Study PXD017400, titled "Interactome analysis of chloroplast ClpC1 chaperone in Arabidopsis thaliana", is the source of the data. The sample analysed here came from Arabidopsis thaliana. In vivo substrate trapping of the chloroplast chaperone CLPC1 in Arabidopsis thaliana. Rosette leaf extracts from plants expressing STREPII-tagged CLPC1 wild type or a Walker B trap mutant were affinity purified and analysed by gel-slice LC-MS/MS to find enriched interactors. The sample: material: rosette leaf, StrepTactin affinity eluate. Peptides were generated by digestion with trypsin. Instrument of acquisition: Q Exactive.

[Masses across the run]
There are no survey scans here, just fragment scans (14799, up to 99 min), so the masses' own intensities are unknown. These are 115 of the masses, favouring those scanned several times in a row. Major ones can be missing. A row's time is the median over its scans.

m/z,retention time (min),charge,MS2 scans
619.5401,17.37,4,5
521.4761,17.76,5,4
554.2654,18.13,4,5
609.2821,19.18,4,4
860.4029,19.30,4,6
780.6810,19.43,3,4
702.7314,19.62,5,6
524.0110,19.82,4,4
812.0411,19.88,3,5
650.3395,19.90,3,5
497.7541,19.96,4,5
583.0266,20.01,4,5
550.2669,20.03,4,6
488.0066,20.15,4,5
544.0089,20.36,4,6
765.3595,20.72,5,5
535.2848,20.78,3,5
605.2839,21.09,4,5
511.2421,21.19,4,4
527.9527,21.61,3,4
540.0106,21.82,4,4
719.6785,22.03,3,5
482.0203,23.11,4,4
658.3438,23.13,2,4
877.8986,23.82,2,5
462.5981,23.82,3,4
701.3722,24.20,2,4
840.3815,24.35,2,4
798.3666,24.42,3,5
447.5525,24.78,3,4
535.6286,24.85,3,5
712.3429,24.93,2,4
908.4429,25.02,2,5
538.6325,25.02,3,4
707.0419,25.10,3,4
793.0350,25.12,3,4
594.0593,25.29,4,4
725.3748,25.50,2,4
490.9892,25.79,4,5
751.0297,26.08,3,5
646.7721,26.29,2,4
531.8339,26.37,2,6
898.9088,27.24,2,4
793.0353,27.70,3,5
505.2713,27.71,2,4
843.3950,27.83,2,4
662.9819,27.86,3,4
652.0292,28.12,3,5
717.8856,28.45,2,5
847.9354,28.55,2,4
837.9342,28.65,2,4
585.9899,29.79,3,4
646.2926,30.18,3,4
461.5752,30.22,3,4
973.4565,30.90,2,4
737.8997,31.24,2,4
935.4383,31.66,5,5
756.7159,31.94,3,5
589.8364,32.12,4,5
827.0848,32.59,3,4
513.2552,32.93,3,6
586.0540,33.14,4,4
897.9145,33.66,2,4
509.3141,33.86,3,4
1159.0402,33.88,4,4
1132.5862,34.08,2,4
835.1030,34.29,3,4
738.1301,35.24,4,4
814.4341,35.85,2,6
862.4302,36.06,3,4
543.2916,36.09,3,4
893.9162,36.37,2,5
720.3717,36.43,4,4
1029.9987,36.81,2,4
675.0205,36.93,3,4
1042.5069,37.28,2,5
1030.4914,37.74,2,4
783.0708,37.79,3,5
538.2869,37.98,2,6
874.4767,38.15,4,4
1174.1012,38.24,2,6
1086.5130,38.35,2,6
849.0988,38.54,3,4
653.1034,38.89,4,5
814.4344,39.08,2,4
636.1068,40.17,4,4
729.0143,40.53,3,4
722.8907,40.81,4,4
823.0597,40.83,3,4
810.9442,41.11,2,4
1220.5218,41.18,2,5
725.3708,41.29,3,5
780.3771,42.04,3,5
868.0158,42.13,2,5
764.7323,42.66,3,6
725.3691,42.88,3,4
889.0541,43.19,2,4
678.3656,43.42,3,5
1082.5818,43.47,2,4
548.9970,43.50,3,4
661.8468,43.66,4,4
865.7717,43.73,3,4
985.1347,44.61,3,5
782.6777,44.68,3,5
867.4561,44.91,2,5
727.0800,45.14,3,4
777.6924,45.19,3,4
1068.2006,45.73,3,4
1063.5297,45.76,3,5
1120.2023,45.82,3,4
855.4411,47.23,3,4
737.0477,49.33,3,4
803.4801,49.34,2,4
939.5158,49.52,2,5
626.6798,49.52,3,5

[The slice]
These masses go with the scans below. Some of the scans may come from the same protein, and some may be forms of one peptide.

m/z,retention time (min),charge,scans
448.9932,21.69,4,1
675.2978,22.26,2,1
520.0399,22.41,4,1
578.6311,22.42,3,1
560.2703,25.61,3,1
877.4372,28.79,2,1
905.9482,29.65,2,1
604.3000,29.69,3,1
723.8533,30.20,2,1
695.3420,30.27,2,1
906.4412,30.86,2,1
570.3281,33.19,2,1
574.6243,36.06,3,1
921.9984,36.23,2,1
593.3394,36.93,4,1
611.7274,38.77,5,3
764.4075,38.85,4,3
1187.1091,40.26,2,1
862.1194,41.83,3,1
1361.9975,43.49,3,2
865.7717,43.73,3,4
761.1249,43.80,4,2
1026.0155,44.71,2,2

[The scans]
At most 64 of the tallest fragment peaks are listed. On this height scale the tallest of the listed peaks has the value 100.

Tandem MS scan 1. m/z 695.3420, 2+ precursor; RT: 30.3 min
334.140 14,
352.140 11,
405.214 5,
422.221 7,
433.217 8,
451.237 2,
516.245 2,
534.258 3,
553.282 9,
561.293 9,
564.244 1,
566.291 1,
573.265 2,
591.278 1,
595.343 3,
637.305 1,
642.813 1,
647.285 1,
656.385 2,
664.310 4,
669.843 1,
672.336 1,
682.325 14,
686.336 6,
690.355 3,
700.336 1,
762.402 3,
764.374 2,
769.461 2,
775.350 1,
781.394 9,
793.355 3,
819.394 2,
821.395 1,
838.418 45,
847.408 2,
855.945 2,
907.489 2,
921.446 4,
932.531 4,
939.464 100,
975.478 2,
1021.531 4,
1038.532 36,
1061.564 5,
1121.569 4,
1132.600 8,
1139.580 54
Peptide: SYTVTGVEMFQK 99%
From: Elongation factor Tu, chloroplastic (TUFA, P17745)
Ions assigned:
ion	m/z
y8	939.464
y10	1139.580
y7	838.418
y9	1038.532
y5	682.325
b3-H2O	334.140
y10-H2O²⁺	561.293
y4	553.282
y6	781.394
parent-H2O²⁺	686.336
y3-NH3	405.214
y10-H2O	1121.569
y8-H2O	921.446
y5-H2O	664.310
b5-H2O	534.258
b8-H2O	819.394
y6-NH3	764.374
b6-H2O	591.278
y7-NH3	821.395

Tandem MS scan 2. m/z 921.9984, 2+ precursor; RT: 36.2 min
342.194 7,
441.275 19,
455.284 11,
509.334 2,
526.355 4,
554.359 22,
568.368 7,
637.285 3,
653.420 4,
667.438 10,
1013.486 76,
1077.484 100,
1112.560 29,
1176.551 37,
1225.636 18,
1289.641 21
Peptide: IVVELIVPVAC[Carbamidomethyl]E[Methyl]QGM[Oxidation]R 30%; alternatively IVVELIVPVAC[Carbamidomethyl]EQGM[Oxidation]R[Methyl] 5%
From: Elongation factor Tu, chloroplastic (TUFA, P17745), if the peptide is right
Ions assigned for the first candidate:
ion	m/z
y9	1077.484
y9-CH4SO	1013.486
y10	1176.551
y10-CH4SO	1112.560
b5	554.359
y11	1289.641
b4	441.275
y11-CH4SO	1225.636
internal-VELI	455.284
b6	667.438

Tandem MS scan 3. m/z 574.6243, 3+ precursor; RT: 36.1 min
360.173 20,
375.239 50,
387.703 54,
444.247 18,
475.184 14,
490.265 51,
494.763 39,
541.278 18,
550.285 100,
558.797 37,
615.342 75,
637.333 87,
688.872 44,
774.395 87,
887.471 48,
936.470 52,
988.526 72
Peptide: ESEFLQTLHFN[Deamidated]SLR 99%
From: ATP sulfurylase 1, chloroplastic (APS1, Q9LIK9)
Ions assigned:
ion	m/z
y9-NH3²⁺	550.285
y5	637.333
y6	774.395
y10²⁺	615.342
y8	988.526
y6²⁺	387.703
y4	490.265
y3	375.239
y7	887.471
y11²⁺	688.872
y8²⁺	494.763
y9²⁺	558.797
y7²⁺	444.247
b4-H2O	475.184

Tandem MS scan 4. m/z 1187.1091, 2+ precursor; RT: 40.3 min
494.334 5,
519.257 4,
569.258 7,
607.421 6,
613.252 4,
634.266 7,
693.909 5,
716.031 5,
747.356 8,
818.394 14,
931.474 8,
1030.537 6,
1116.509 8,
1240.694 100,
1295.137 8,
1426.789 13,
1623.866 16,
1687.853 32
Peptide: LDDGSVVNM[Oxidation]SVPIVLAIDDEQK 90%
From: ATP sulfurylase 1, chloroplastic (APS1, Q9LIK9)
Ions assigned:
ion	m/z
y11	1240.694
y15	1687.853
y15-CH4SO	1623.866
y7	818.394
y13	1426.789
y8	931.474
y6	747.356
b11-NH3	1116.509
y5	634.266
b6-H2O	569.258
internal-PIVLAI	607.421
y9	1030.537
internal-PIVLA	494.334

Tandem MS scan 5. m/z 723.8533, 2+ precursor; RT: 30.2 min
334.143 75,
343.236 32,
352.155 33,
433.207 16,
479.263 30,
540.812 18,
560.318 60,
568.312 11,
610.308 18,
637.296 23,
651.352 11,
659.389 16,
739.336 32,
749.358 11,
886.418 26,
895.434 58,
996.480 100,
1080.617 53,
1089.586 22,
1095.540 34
Peptide: SYTVTGVEMFQK[Carbamidomethyl] 25%; alternatively SYTVTGVEM[Carbamidomethyl]FQK 10%
From: Elongation factor Tu, chloroplastic (TUFA, P17745), if the peptide is right
Ions assigned for the first candidate:
ion	m/z
y8	996.480
b3-H2O	334.143
y7	895.434
y9	1095.540
b3	352.155
y5	739.336
y3	479.263
y4	610.308
b4-H2O	433.207

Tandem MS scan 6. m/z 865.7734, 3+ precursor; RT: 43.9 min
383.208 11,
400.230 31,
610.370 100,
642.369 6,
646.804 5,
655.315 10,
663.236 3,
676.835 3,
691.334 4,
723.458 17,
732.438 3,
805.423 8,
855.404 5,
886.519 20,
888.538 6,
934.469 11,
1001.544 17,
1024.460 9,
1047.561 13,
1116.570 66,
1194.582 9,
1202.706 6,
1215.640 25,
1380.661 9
Peptide: WVDKIYELM[Oxidation]DAVDDYIPIPQR 90%
From: Elongation factor Tu, chloroplastic (TUFA, P17745)
Ions assigned:
ion	m/z
y5	610.370
y9	1116.570
y3	400.230
y10	1215.640
y7	886.519
y6	723.458
y8	1001.544
b8	1047.561
b7	934.469
y3-NH3	383.208
b10²⁺	655.315
b11	1380.661
b9	1194.582
b6	805.423
b5	642.369
b10-NH3²⁺	646.804
b14²⁺	855.404

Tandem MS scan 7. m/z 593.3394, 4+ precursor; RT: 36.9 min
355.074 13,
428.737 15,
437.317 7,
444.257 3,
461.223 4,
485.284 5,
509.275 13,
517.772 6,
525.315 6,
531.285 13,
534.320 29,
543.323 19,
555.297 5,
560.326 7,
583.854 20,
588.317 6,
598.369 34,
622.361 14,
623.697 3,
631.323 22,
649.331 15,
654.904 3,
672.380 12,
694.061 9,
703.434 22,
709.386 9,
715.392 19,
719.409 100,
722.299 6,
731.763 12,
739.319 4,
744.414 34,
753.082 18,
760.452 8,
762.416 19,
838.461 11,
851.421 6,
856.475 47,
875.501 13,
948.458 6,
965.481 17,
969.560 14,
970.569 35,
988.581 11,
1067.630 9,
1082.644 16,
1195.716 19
Peptide: LLEM[Oxidation]GYKNPILLLHPLGGFTK 99%
From: ATP sulfurylase 1, chloroplastic (APS1, Q9LIK9) (or a close relative)
Ions assigned:
ion	m/z
y7	719.409
y8	856.475
y11²⁺	598.369
y13²⁺	703.434
y11	1195.716
y19³⁺	715.392
y20³⁺	753.082
b8	965.481
y10	1082.644
y8²⁺	428.737
y6	622.361
y9	969.560
y5	509.275
y18³⁺	672.380
y8-H2O	838.461
y14²⁺	760.452
internal-PILL	437.317
b7	851.421
b10²⁺	588.317
b8-NH3	948.458
y9²⁺	485.284
y12²⁺	654.904

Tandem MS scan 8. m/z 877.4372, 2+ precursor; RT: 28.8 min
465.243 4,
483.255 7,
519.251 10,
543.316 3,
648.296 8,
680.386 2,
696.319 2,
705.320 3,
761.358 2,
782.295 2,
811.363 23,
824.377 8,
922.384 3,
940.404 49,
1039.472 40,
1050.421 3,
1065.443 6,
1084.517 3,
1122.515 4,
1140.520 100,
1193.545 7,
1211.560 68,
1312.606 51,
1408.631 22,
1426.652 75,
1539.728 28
Peptide: ITINTATVEYETENR 99%
From: Elongation factor Tu, chloroplastic (TUFA, P17745)
Ions assigned:
ion	m/z
y9	1140.520
y12	1426.652
y10	1211.560
y11	1312.606
y7	940.404
y8	1039.472
y13	1539.728
y6	811.363
y12-H2O	1408.631
y4	519.251
y5	648.296
y10-H2O	1193.545
y9-H2O	1122.515
y7-H2O	922.384
y12-NH3²⁺	705.320
b5	543.316
y13-H2O²⁺	761.358

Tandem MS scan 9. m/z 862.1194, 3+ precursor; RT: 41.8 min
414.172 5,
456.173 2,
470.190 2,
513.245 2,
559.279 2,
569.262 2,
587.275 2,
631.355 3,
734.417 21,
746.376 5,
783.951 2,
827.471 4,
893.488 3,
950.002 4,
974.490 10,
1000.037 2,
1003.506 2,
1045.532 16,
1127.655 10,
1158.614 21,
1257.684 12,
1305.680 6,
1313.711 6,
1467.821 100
Peptide: LDDGSVVNMSVPIVLAIDDEQKAR 90%
From: ATP sulfurylase 1, chloroplastic (APS1, Q9LIK9)
Ions assigned:
ion	m/z
y13	1467.821
y13²⁺	734.417
y10	1158.614
y9	1045.532
y11	1257.684
y8	974.490
y6	746.376
y15²⁺	827.471
y17²⁺	950.002
y5	631.355
b5-H2O	470.190
b6	587.275
b6-H2O	569.262
y14²⁺	783.951

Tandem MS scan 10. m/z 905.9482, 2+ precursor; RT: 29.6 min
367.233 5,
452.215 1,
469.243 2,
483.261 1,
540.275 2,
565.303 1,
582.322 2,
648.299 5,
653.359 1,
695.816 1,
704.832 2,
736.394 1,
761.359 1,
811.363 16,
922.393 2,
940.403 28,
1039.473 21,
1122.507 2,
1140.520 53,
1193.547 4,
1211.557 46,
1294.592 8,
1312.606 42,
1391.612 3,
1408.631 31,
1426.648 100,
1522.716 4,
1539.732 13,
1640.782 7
Relative to scan 8, this peptide measures about 57.02 Da heavier. The peaks in common include scan 8's y6, y7, y8, y9, y10, y11, y12 and y13.
Peptide: GITINTATVEYETENR 99%
From: Elongation factor Tu, chloroplastic (TUFA, P17745)
Ions assigned:
ion	m/z
y12	1426.648
y9	1140.520
y10	1211.557
y11	1312.606
y12-H2O	1408.631
y7	940.403
y8	1039.473
y6	811.363
y13	1539.732
y11-H2O	1294.592
y14	1640.782
y5	648.299
b4-H2O	367.233
y10-H2O	1193.547
y9-H2O	1122.507
y7-H2O	922.393
b6-H2O	582.322
b7-H2O	653.359
y13-H2O²⁺	761.359

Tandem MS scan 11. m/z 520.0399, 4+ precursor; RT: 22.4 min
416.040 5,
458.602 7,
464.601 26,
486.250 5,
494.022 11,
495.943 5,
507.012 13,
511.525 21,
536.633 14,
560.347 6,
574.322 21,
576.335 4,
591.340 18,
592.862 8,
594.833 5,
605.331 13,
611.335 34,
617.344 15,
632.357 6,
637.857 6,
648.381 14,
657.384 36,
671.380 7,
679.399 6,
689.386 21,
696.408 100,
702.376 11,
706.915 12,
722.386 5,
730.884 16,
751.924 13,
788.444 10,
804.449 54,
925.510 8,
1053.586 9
Peptide: NLELSEPIKQHVEEKVGK 99%
From: Similarity to ribosomal protein 30S subunit (Q9FLV3)
Ions assigned:
ion	m/z
y12²⁺	696.408
y14²⁺	804.449
y12³⁺	464.601
y6	689.386
y15³⁺	574.322
y10²⁺	591.340
y16³⁺	617.344
y14³⁺	536.633
y13-H2O²⁺	751.924
y7	788.444
y9	1053.586
y8	925.510
y6-H2O	671.380
y5	560.347

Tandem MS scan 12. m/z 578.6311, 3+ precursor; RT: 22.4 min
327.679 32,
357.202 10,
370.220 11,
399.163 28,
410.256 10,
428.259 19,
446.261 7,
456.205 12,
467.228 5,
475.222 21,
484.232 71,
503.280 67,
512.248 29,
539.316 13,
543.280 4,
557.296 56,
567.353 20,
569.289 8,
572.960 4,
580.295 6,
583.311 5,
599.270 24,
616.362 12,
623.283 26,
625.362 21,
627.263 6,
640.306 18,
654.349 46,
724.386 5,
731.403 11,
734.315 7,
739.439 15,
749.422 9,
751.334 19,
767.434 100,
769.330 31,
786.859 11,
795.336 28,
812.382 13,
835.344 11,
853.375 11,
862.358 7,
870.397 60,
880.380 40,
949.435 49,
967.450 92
Peptide: AEKVEPLPTEQLNEH 99%
From: Similarity to ribosomal protein 30S subunit (Q9FLV3)
Ions assigned:
ion	m/z
b7	767.434
y8	967.450
y8²⁺	484.232
y7	870.397
b5	557.296
y8-H2O	949.435
b6	654.349
b6²⁺	327.679
y4	512.248
y3	399.163
y5-NH3	623.283
y8-H2O²⁺	475.222
y6-H2O	751.334
y5	640.306
a7	739.439
y7-NH3	853.375
b7-H2O	749.422
y10-H2O²⁺	580.295
parent-NH3³⁺	572.960

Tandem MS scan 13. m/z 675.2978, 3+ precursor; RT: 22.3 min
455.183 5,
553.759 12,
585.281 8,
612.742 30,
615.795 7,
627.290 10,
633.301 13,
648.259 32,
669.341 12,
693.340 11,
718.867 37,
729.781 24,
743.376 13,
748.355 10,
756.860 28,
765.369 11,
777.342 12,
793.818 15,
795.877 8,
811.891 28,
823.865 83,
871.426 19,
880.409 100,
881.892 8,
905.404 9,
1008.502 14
Peptide: no reliable match

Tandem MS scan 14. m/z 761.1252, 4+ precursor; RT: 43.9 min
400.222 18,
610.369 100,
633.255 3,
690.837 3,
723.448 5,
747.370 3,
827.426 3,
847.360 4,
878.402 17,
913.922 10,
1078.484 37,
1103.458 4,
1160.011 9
Peptide: GDNKW[Dioxidation]VDKIYELM[Oxidation]DAVDDYIPIPQR 35%
From: Elongation factor Tu, chloroplastic (TUFA, P17745), if the peptide is right
Ions assigned:
ion	m/z
y5	610.369
b18²⁺	1078.484
b14²⁺	878.402
b15²⁺	913.922
b19²⁺	1160.011
y6	723.448
b7	847.360
b11²⁺	690.837
b5	633.255
b12²⁺	747.370

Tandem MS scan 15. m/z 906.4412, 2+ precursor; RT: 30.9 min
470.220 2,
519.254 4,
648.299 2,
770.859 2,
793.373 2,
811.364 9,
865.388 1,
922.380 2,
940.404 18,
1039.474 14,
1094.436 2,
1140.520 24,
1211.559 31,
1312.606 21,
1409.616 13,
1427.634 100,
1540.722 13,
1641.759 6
Compared with scan 10, the neutral mass is about 0.99 Da heavier. Shared peaks include scan 10's y5, y6, y7, y8, y9, y10 and y11. Shifted by that mass: scan 10's y12 to 1427.634, y13 to 1540.722, y14 to 1641.759.
Peptide: GITIN[Deamidated]TATVEYETENR 99%
From: Elongation factor Tu, chloroplastic (TUFA, P17745)
Ions assigned:
ion	m/z
y12	1427.634
y10	1211.559
y9	1140.520
y11	1312.606
y7	940.404
y8	1039.474
y13	1540.722
y12-H2O	1409.616
y6	811.364
y14	1641.759
y4	519.254
y5	648.299
y13²⁺	770.859

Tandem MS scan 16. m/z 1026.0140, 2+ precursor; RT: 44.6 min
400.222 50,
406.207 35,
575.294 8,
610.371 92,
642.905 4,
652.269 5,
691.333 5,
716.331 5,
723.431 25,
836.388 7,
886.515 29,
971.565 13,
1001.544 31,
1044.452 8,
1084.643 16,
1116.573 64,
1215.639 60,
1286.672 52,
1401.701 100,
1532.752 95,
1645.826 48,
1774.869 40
Against scan 6, this peptide measures about 544.28 Da lighter. The peaks in common include scan 6's y5, y7, y8, y9 and y10. Shifted by that mass: that scan's b11 to 836.388 (b7 here).
Peptide: IYELMDAVDDYIPIPQR 99%
From: Elongation factor Tu, chloroplastic (TUFA, P17745)
Ions assigned:
ion	m/z
y12	1401.701
y13	1532.752
y5	610.371
y9	1116.573
y10	1215.639
y11	1286.672
y14	1645.826
y15	1774.869
y8	1001.544
y7	886.515
b7	836.388

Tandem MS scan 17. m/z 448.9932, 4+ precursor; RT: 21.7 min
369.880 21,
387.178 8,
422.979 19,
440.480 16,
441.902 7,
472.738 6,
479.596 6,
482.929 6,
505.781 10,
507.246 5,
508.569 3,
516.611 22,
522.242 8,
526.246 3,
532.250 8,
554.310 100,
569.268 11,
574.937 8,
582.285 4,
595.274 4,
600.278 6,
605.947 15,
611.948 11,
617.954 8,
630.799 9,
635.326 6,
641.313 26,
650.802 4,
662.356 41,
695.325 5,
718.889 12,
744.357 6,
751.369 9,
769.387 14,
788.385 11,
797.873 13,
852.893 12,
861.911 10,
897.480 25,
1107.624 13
Compared with scan 11, the neutral mass is about 284.19 Da lighter. Moved by the same mass, divided by the ion's charge: scan 11's y8 to 641.313 (y5 here), y9 to 769.387 (y6 here), y12²⁺ to 554.310 (y9²⁺ here), y12³⁺ to 369.880 (y9³⁺ here), y14²⁺ to 662.356 (y11²⁺ here).
Peptide: NLELSEPIKQHVEEK 99%
From: Similarity to ribosomal protein 30S subunit (Q9FLV3)
Ions assigned:
ion	m/z
y9²⁺	554.310
y11²⁺	662.356
y5	641.313
y7	897.480
y9³⁺	369.880
y6	769.387
y9	1107.624
y12²⁺	718.889
y8²⁺	505.781
y6-H2O	751.369
y11³⁺	441.902
y12³⁺	479.596

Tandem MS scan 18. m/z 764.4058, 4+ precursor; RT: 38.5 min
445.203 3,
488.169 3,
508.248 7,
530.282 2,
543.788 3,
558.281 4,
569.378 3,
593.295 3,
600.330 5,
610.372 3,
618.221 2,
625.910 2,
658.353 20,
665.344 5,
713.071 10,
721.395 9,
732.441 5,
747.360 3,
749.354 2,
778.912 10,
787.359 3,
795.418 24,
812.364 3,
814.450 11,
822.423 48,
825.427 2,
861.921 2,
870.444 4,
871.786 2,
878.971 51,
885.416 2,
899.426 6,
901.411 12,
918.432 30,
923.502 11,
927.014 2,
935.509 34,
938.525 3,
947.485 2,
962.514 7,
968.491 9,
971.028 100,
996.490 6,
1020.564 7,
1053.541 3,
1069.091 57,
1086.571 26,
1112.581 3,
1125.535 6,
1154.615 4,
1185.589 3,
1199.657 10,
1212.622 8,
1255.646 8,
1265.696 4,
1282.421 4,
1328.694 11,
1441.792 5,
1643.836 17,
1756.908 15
Peptide: VALFNSDGNPVAILSDIEIYKHPKEER 99%
From: ATP sulfurylase 1, chloroplastic (APS1, Q9LIK9)
Ions assigned:
ion	m/z
y16²⁺	971.028
y18²⁺	1069.091
y14²⁺	878.971
y13²⁺	822.423
y15²⁺	935.509
b9	918.432
y8	1086.571
y6	795.418
y5	658.353
y13	1643.836
y14	1756.908
b9-NH3	901.411
y7	923.502
y10	1328.694
y12²⁺	778.912
y9	1199.657
y18³⁺	713.071
y11²⁺	721.395
y22²⁺	1255.646
y17²⁺	1020.564
y16-NH3²⁺	962.514
y9²⁺	600.330
y11	1441.792
y14-NH3²⁺	870.444
y20²⁺	1154.615
b12	1185.589
b8-NH3	787.359
b7	747.360
y8²⁺	543.788

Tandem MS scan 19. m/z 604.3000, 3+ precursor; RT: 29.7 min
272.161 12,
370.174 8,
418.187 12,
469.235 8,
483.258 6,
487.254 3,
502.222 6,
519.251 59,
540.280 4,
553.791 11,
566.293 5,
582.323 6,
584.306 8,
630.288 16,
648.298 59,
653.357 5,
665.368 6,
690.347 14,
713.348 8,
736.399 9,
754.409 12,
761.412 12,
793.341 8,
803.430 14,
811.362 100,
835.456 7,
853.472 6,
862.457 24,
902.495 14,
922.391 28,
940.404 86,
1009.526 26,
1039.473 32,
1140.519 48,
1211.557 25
The same neutral mass as scan 10, in a different charge state and at about the same time. The peaks in common include scan 10's y5, y6, y7, y8, y9 and y10.
Peptide: GITINTATVEYETENR 99%
From: Elongation factor Tu, chloroplastic (TUFA, P17745)
Ions assigned:
ion	m/z
y6	811.362
y7	940.404
y4	519.251
y5	648.298
y9	1140.519
y8	1039.473
y7-H2O	922.391
y10	1211.557
y5-H2O	630.288
b8-H2O	754.409
b3	272.161
b6-H2O	582.323
y4-NH3	502.222

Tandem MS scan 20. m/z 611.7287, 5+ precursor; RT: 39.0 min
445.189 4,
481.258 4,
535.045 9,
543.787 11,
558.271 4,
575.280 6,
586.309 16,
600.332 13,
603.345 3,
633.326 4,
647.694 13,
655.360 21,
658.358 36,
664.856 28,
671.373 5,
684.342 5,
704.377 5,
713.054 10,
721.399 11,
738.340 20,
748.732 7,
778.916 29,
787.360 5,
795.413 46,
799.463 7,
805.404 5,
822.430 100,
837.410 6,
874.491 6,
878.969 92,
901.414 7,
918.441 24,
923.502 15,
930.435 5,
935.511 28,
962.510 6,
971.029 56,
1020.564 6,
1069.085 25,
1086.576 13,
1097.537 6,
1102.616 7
Same neutral mass as scan 18, at another charge and at about the same time. Recurring here: scan 18's y12²⁺, y13²⁺, y14²⁺, y15²⁺, y16²⁺, y17²⁺, y18²⁺ and y18³⁺.
Peptide: VALFNSDGNPVAILSDIEIYKHPKEER 99%
From: ATP sulfurylase 1, chloroplastic (APS1, Q9LIK9)
Ions assigned:
ion	m/z
y13²⁺	822.430
y14²⁺	878.969
y16²⁺	971.029
y6	795.413
y5	658.358
y12²⁺	778.916
y10²⁺	664.856
y15²⁺	935.511
y18²⁺	1069.085
b9	918.441
y14³⁺	586.309
y7	923.502
y16³⁺	647.694
y9²⁺	600.332
y8	1086.576
y11²⁺	721.399
y8²⁺	543.787
y18³⁺	713.054
b9-NH3	901.414
b11-NH3	1097.537
y16-NH3²⁺	962.510
y17²⁺	1020.564
b8-NH3	787.360
y11³⁺	481.258

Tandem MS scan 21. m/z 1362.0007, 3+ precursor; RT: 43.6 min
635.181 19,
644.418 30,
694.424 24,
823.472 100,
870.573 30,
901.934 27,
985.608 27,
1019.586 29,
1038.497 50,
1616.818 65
Peptide: VREPVIEPVVEDVEDSTDSSVGEEEEEDDLIKEIVR 90%
From: Similarity to ribosomal protein 30S subunit (Q9FLV3)
Ions assigned:
ion	m/z
b7	823.472
y13	1616.818
y18²⁺	1038.497
y5	644.418
y7	870.573
b9	1019.586
y8	985.608
y15²⁺	901.934
b6	694.424

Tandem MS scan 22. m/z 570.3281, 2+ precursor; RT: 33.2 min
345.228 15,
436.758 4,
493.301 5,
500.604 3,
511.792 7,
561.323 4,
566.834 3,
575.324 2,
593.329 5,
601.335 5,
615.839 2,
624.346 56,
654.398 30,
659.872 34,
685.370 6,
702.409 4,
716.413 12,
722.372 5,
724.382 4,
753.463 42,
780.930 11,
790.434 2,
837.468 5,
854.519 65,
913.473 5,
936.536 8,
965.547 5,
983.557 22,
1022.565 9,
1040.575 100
Peptide: VGETVD[Dehydrated]LVGLR 85%
From: Elongation factor Tu, chloroplastic (TUFA, P17745)
Ions assigned:
ion	m/z
y10	1040.575
y8	854.519
y7	753.463
y6	654.398
y9	983.557
y3	345.228
y10-H2O	1022.565
y10-H2O²⁺	511.792
b10	965.547
parent-H2O²⁺	561.323

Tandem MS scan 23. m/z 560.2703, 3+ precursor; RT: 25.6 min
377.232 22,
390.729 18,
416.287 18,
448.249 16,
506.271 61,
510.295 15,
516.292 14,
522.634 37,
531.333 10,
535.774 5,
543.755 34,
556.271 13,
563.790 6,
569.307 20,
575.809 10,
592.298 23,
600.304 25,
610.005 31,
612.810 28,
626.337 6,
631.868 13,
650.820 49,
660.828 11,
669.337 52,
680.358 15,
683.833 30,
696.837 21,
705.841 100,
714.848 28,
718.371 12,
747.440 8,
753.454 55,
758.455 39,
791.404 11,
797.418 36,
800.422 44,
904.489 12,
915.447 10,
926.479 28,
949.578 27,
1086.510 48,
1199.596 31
Peptide: SYQTLC[Carbamidomethyl]EKYPSFR 99%
From: Uroporphyrinogen decarboxylase 2, chloroplastic (HEME2, O22886)
Ions assigned:
ion	m/z
y11-H2O²⁺	705.841
y4	506.271
y5	669.337
y10²⁺	650.820
y8	1086.510
y6	797.418
y8²⁺	543.755
y9	1199.596
y7	926.479
y11²⁺	714.848
y9²⁺	600.304

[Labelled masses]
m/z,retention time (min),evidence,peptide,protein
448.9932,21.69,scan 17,NLELSEPIKQHVEEK,Similarity to ribosomal protein 30S subunit (Q9FLV3)
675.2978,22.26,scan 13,unknown,-
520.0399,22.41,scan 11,NLELSEPIKQHVEEKVGK,Similarity to ribosomal protein 30S subunit (Q9FLV3)
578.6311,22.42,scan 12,AEKVEPLPTEQLNEH,Similarity to ribosomal protein 30S subunit (Q9FLV3)
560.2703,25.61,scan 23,SYQTLC[Carbamidomethyl]EKYPSFR,HEME2
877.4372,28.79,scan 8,ITINTATVEYETENR,TUFA
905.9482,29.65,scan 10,GITINTATVEYETENR,TUFA
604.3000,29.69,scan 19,GITINTATVEYETENR,TUFA
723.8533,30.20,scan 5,SYTVTGVEMFQK[Carbamidomethyl] (only a guess),"TUFA, if the peptide is right"
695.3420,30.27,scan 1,SYTVTGVEMFQK,TUFA
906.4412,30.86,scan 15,GITIN[Deamidated]TATVEYETENR,TUFA
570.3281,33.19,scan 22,VGETVD[Dehydrated]LVGLR,TUFA
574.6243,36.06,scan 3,ESEFLQTLHFN[Deamidated]SLR,APS1
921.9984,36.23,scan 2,IVVELIVPVAC[Carbamidomethyl]E[Methyl]QGM[Oxidation]R (only a guess),"TUFA, if the peptide is right"
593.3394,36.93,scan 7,LLEM[Oxidation]GYKNPILLLHPLGGFTK,APS1 (or a close relative)
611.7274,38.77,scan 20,VALFNSDGNPVAILSDIEIYKHPKEER,APS1
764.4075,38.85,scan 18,VALFNSDGNPVAILSDIEIYKHPKEER,APS1
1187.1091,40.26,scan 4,LDDGSVVNM[Oxidation]SVPIVLAIDDEQK,APS1
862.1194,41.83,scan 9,LDDGSVVNMSVPIVLAIDDEQKAR,APS1
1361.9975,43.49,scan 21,VREPVIEPVVEDVEDSTDSSVGEEEEEDDLIKEIVR,Similarity to ribosomal protein 30S subunit (Q9FLV3)
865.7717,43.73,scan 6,WVDKIYELM[Oxidation]DAVDDYIPIPQR,TUFA
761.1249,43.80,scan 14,GDNKW[Dioxidation]VDKIYELM[Oxidation]DAVDDYIPIPQR (only a guess),"TUFA, if the peptide is right"
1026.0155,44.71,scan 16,IYELMDAVDDYIPIPQR,TUFA

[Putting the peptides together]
- Scans 1, 6, 8, 10, 15, 16, 19 and 22: 6 peptides of Elongation factor Tu, chloroplastic (TUFA, P17745). These scans cover residues 127-142, 262-282, 316-326 and 330-341 of its 476 residues. Scans 2, 5 and 14 may belong here too.
- Scans 3, 4, 7, 9, 18 and 20: 5 peptides of ATP sulfurylase 1, chloroplastic (APS1, Q9LIK9). These scans cover residues 108-145, 152-178 and 267-287 of its 463 residues. 1 of the peptides could also come from a close relative.
- Scans 11, 12, 17 and 21: 4 peptides of Similarity to ribosomal protein 30S subunit (Q9FLV3). These scans cover residues 147-164, 254-289 and 347-361 of its 365 residues.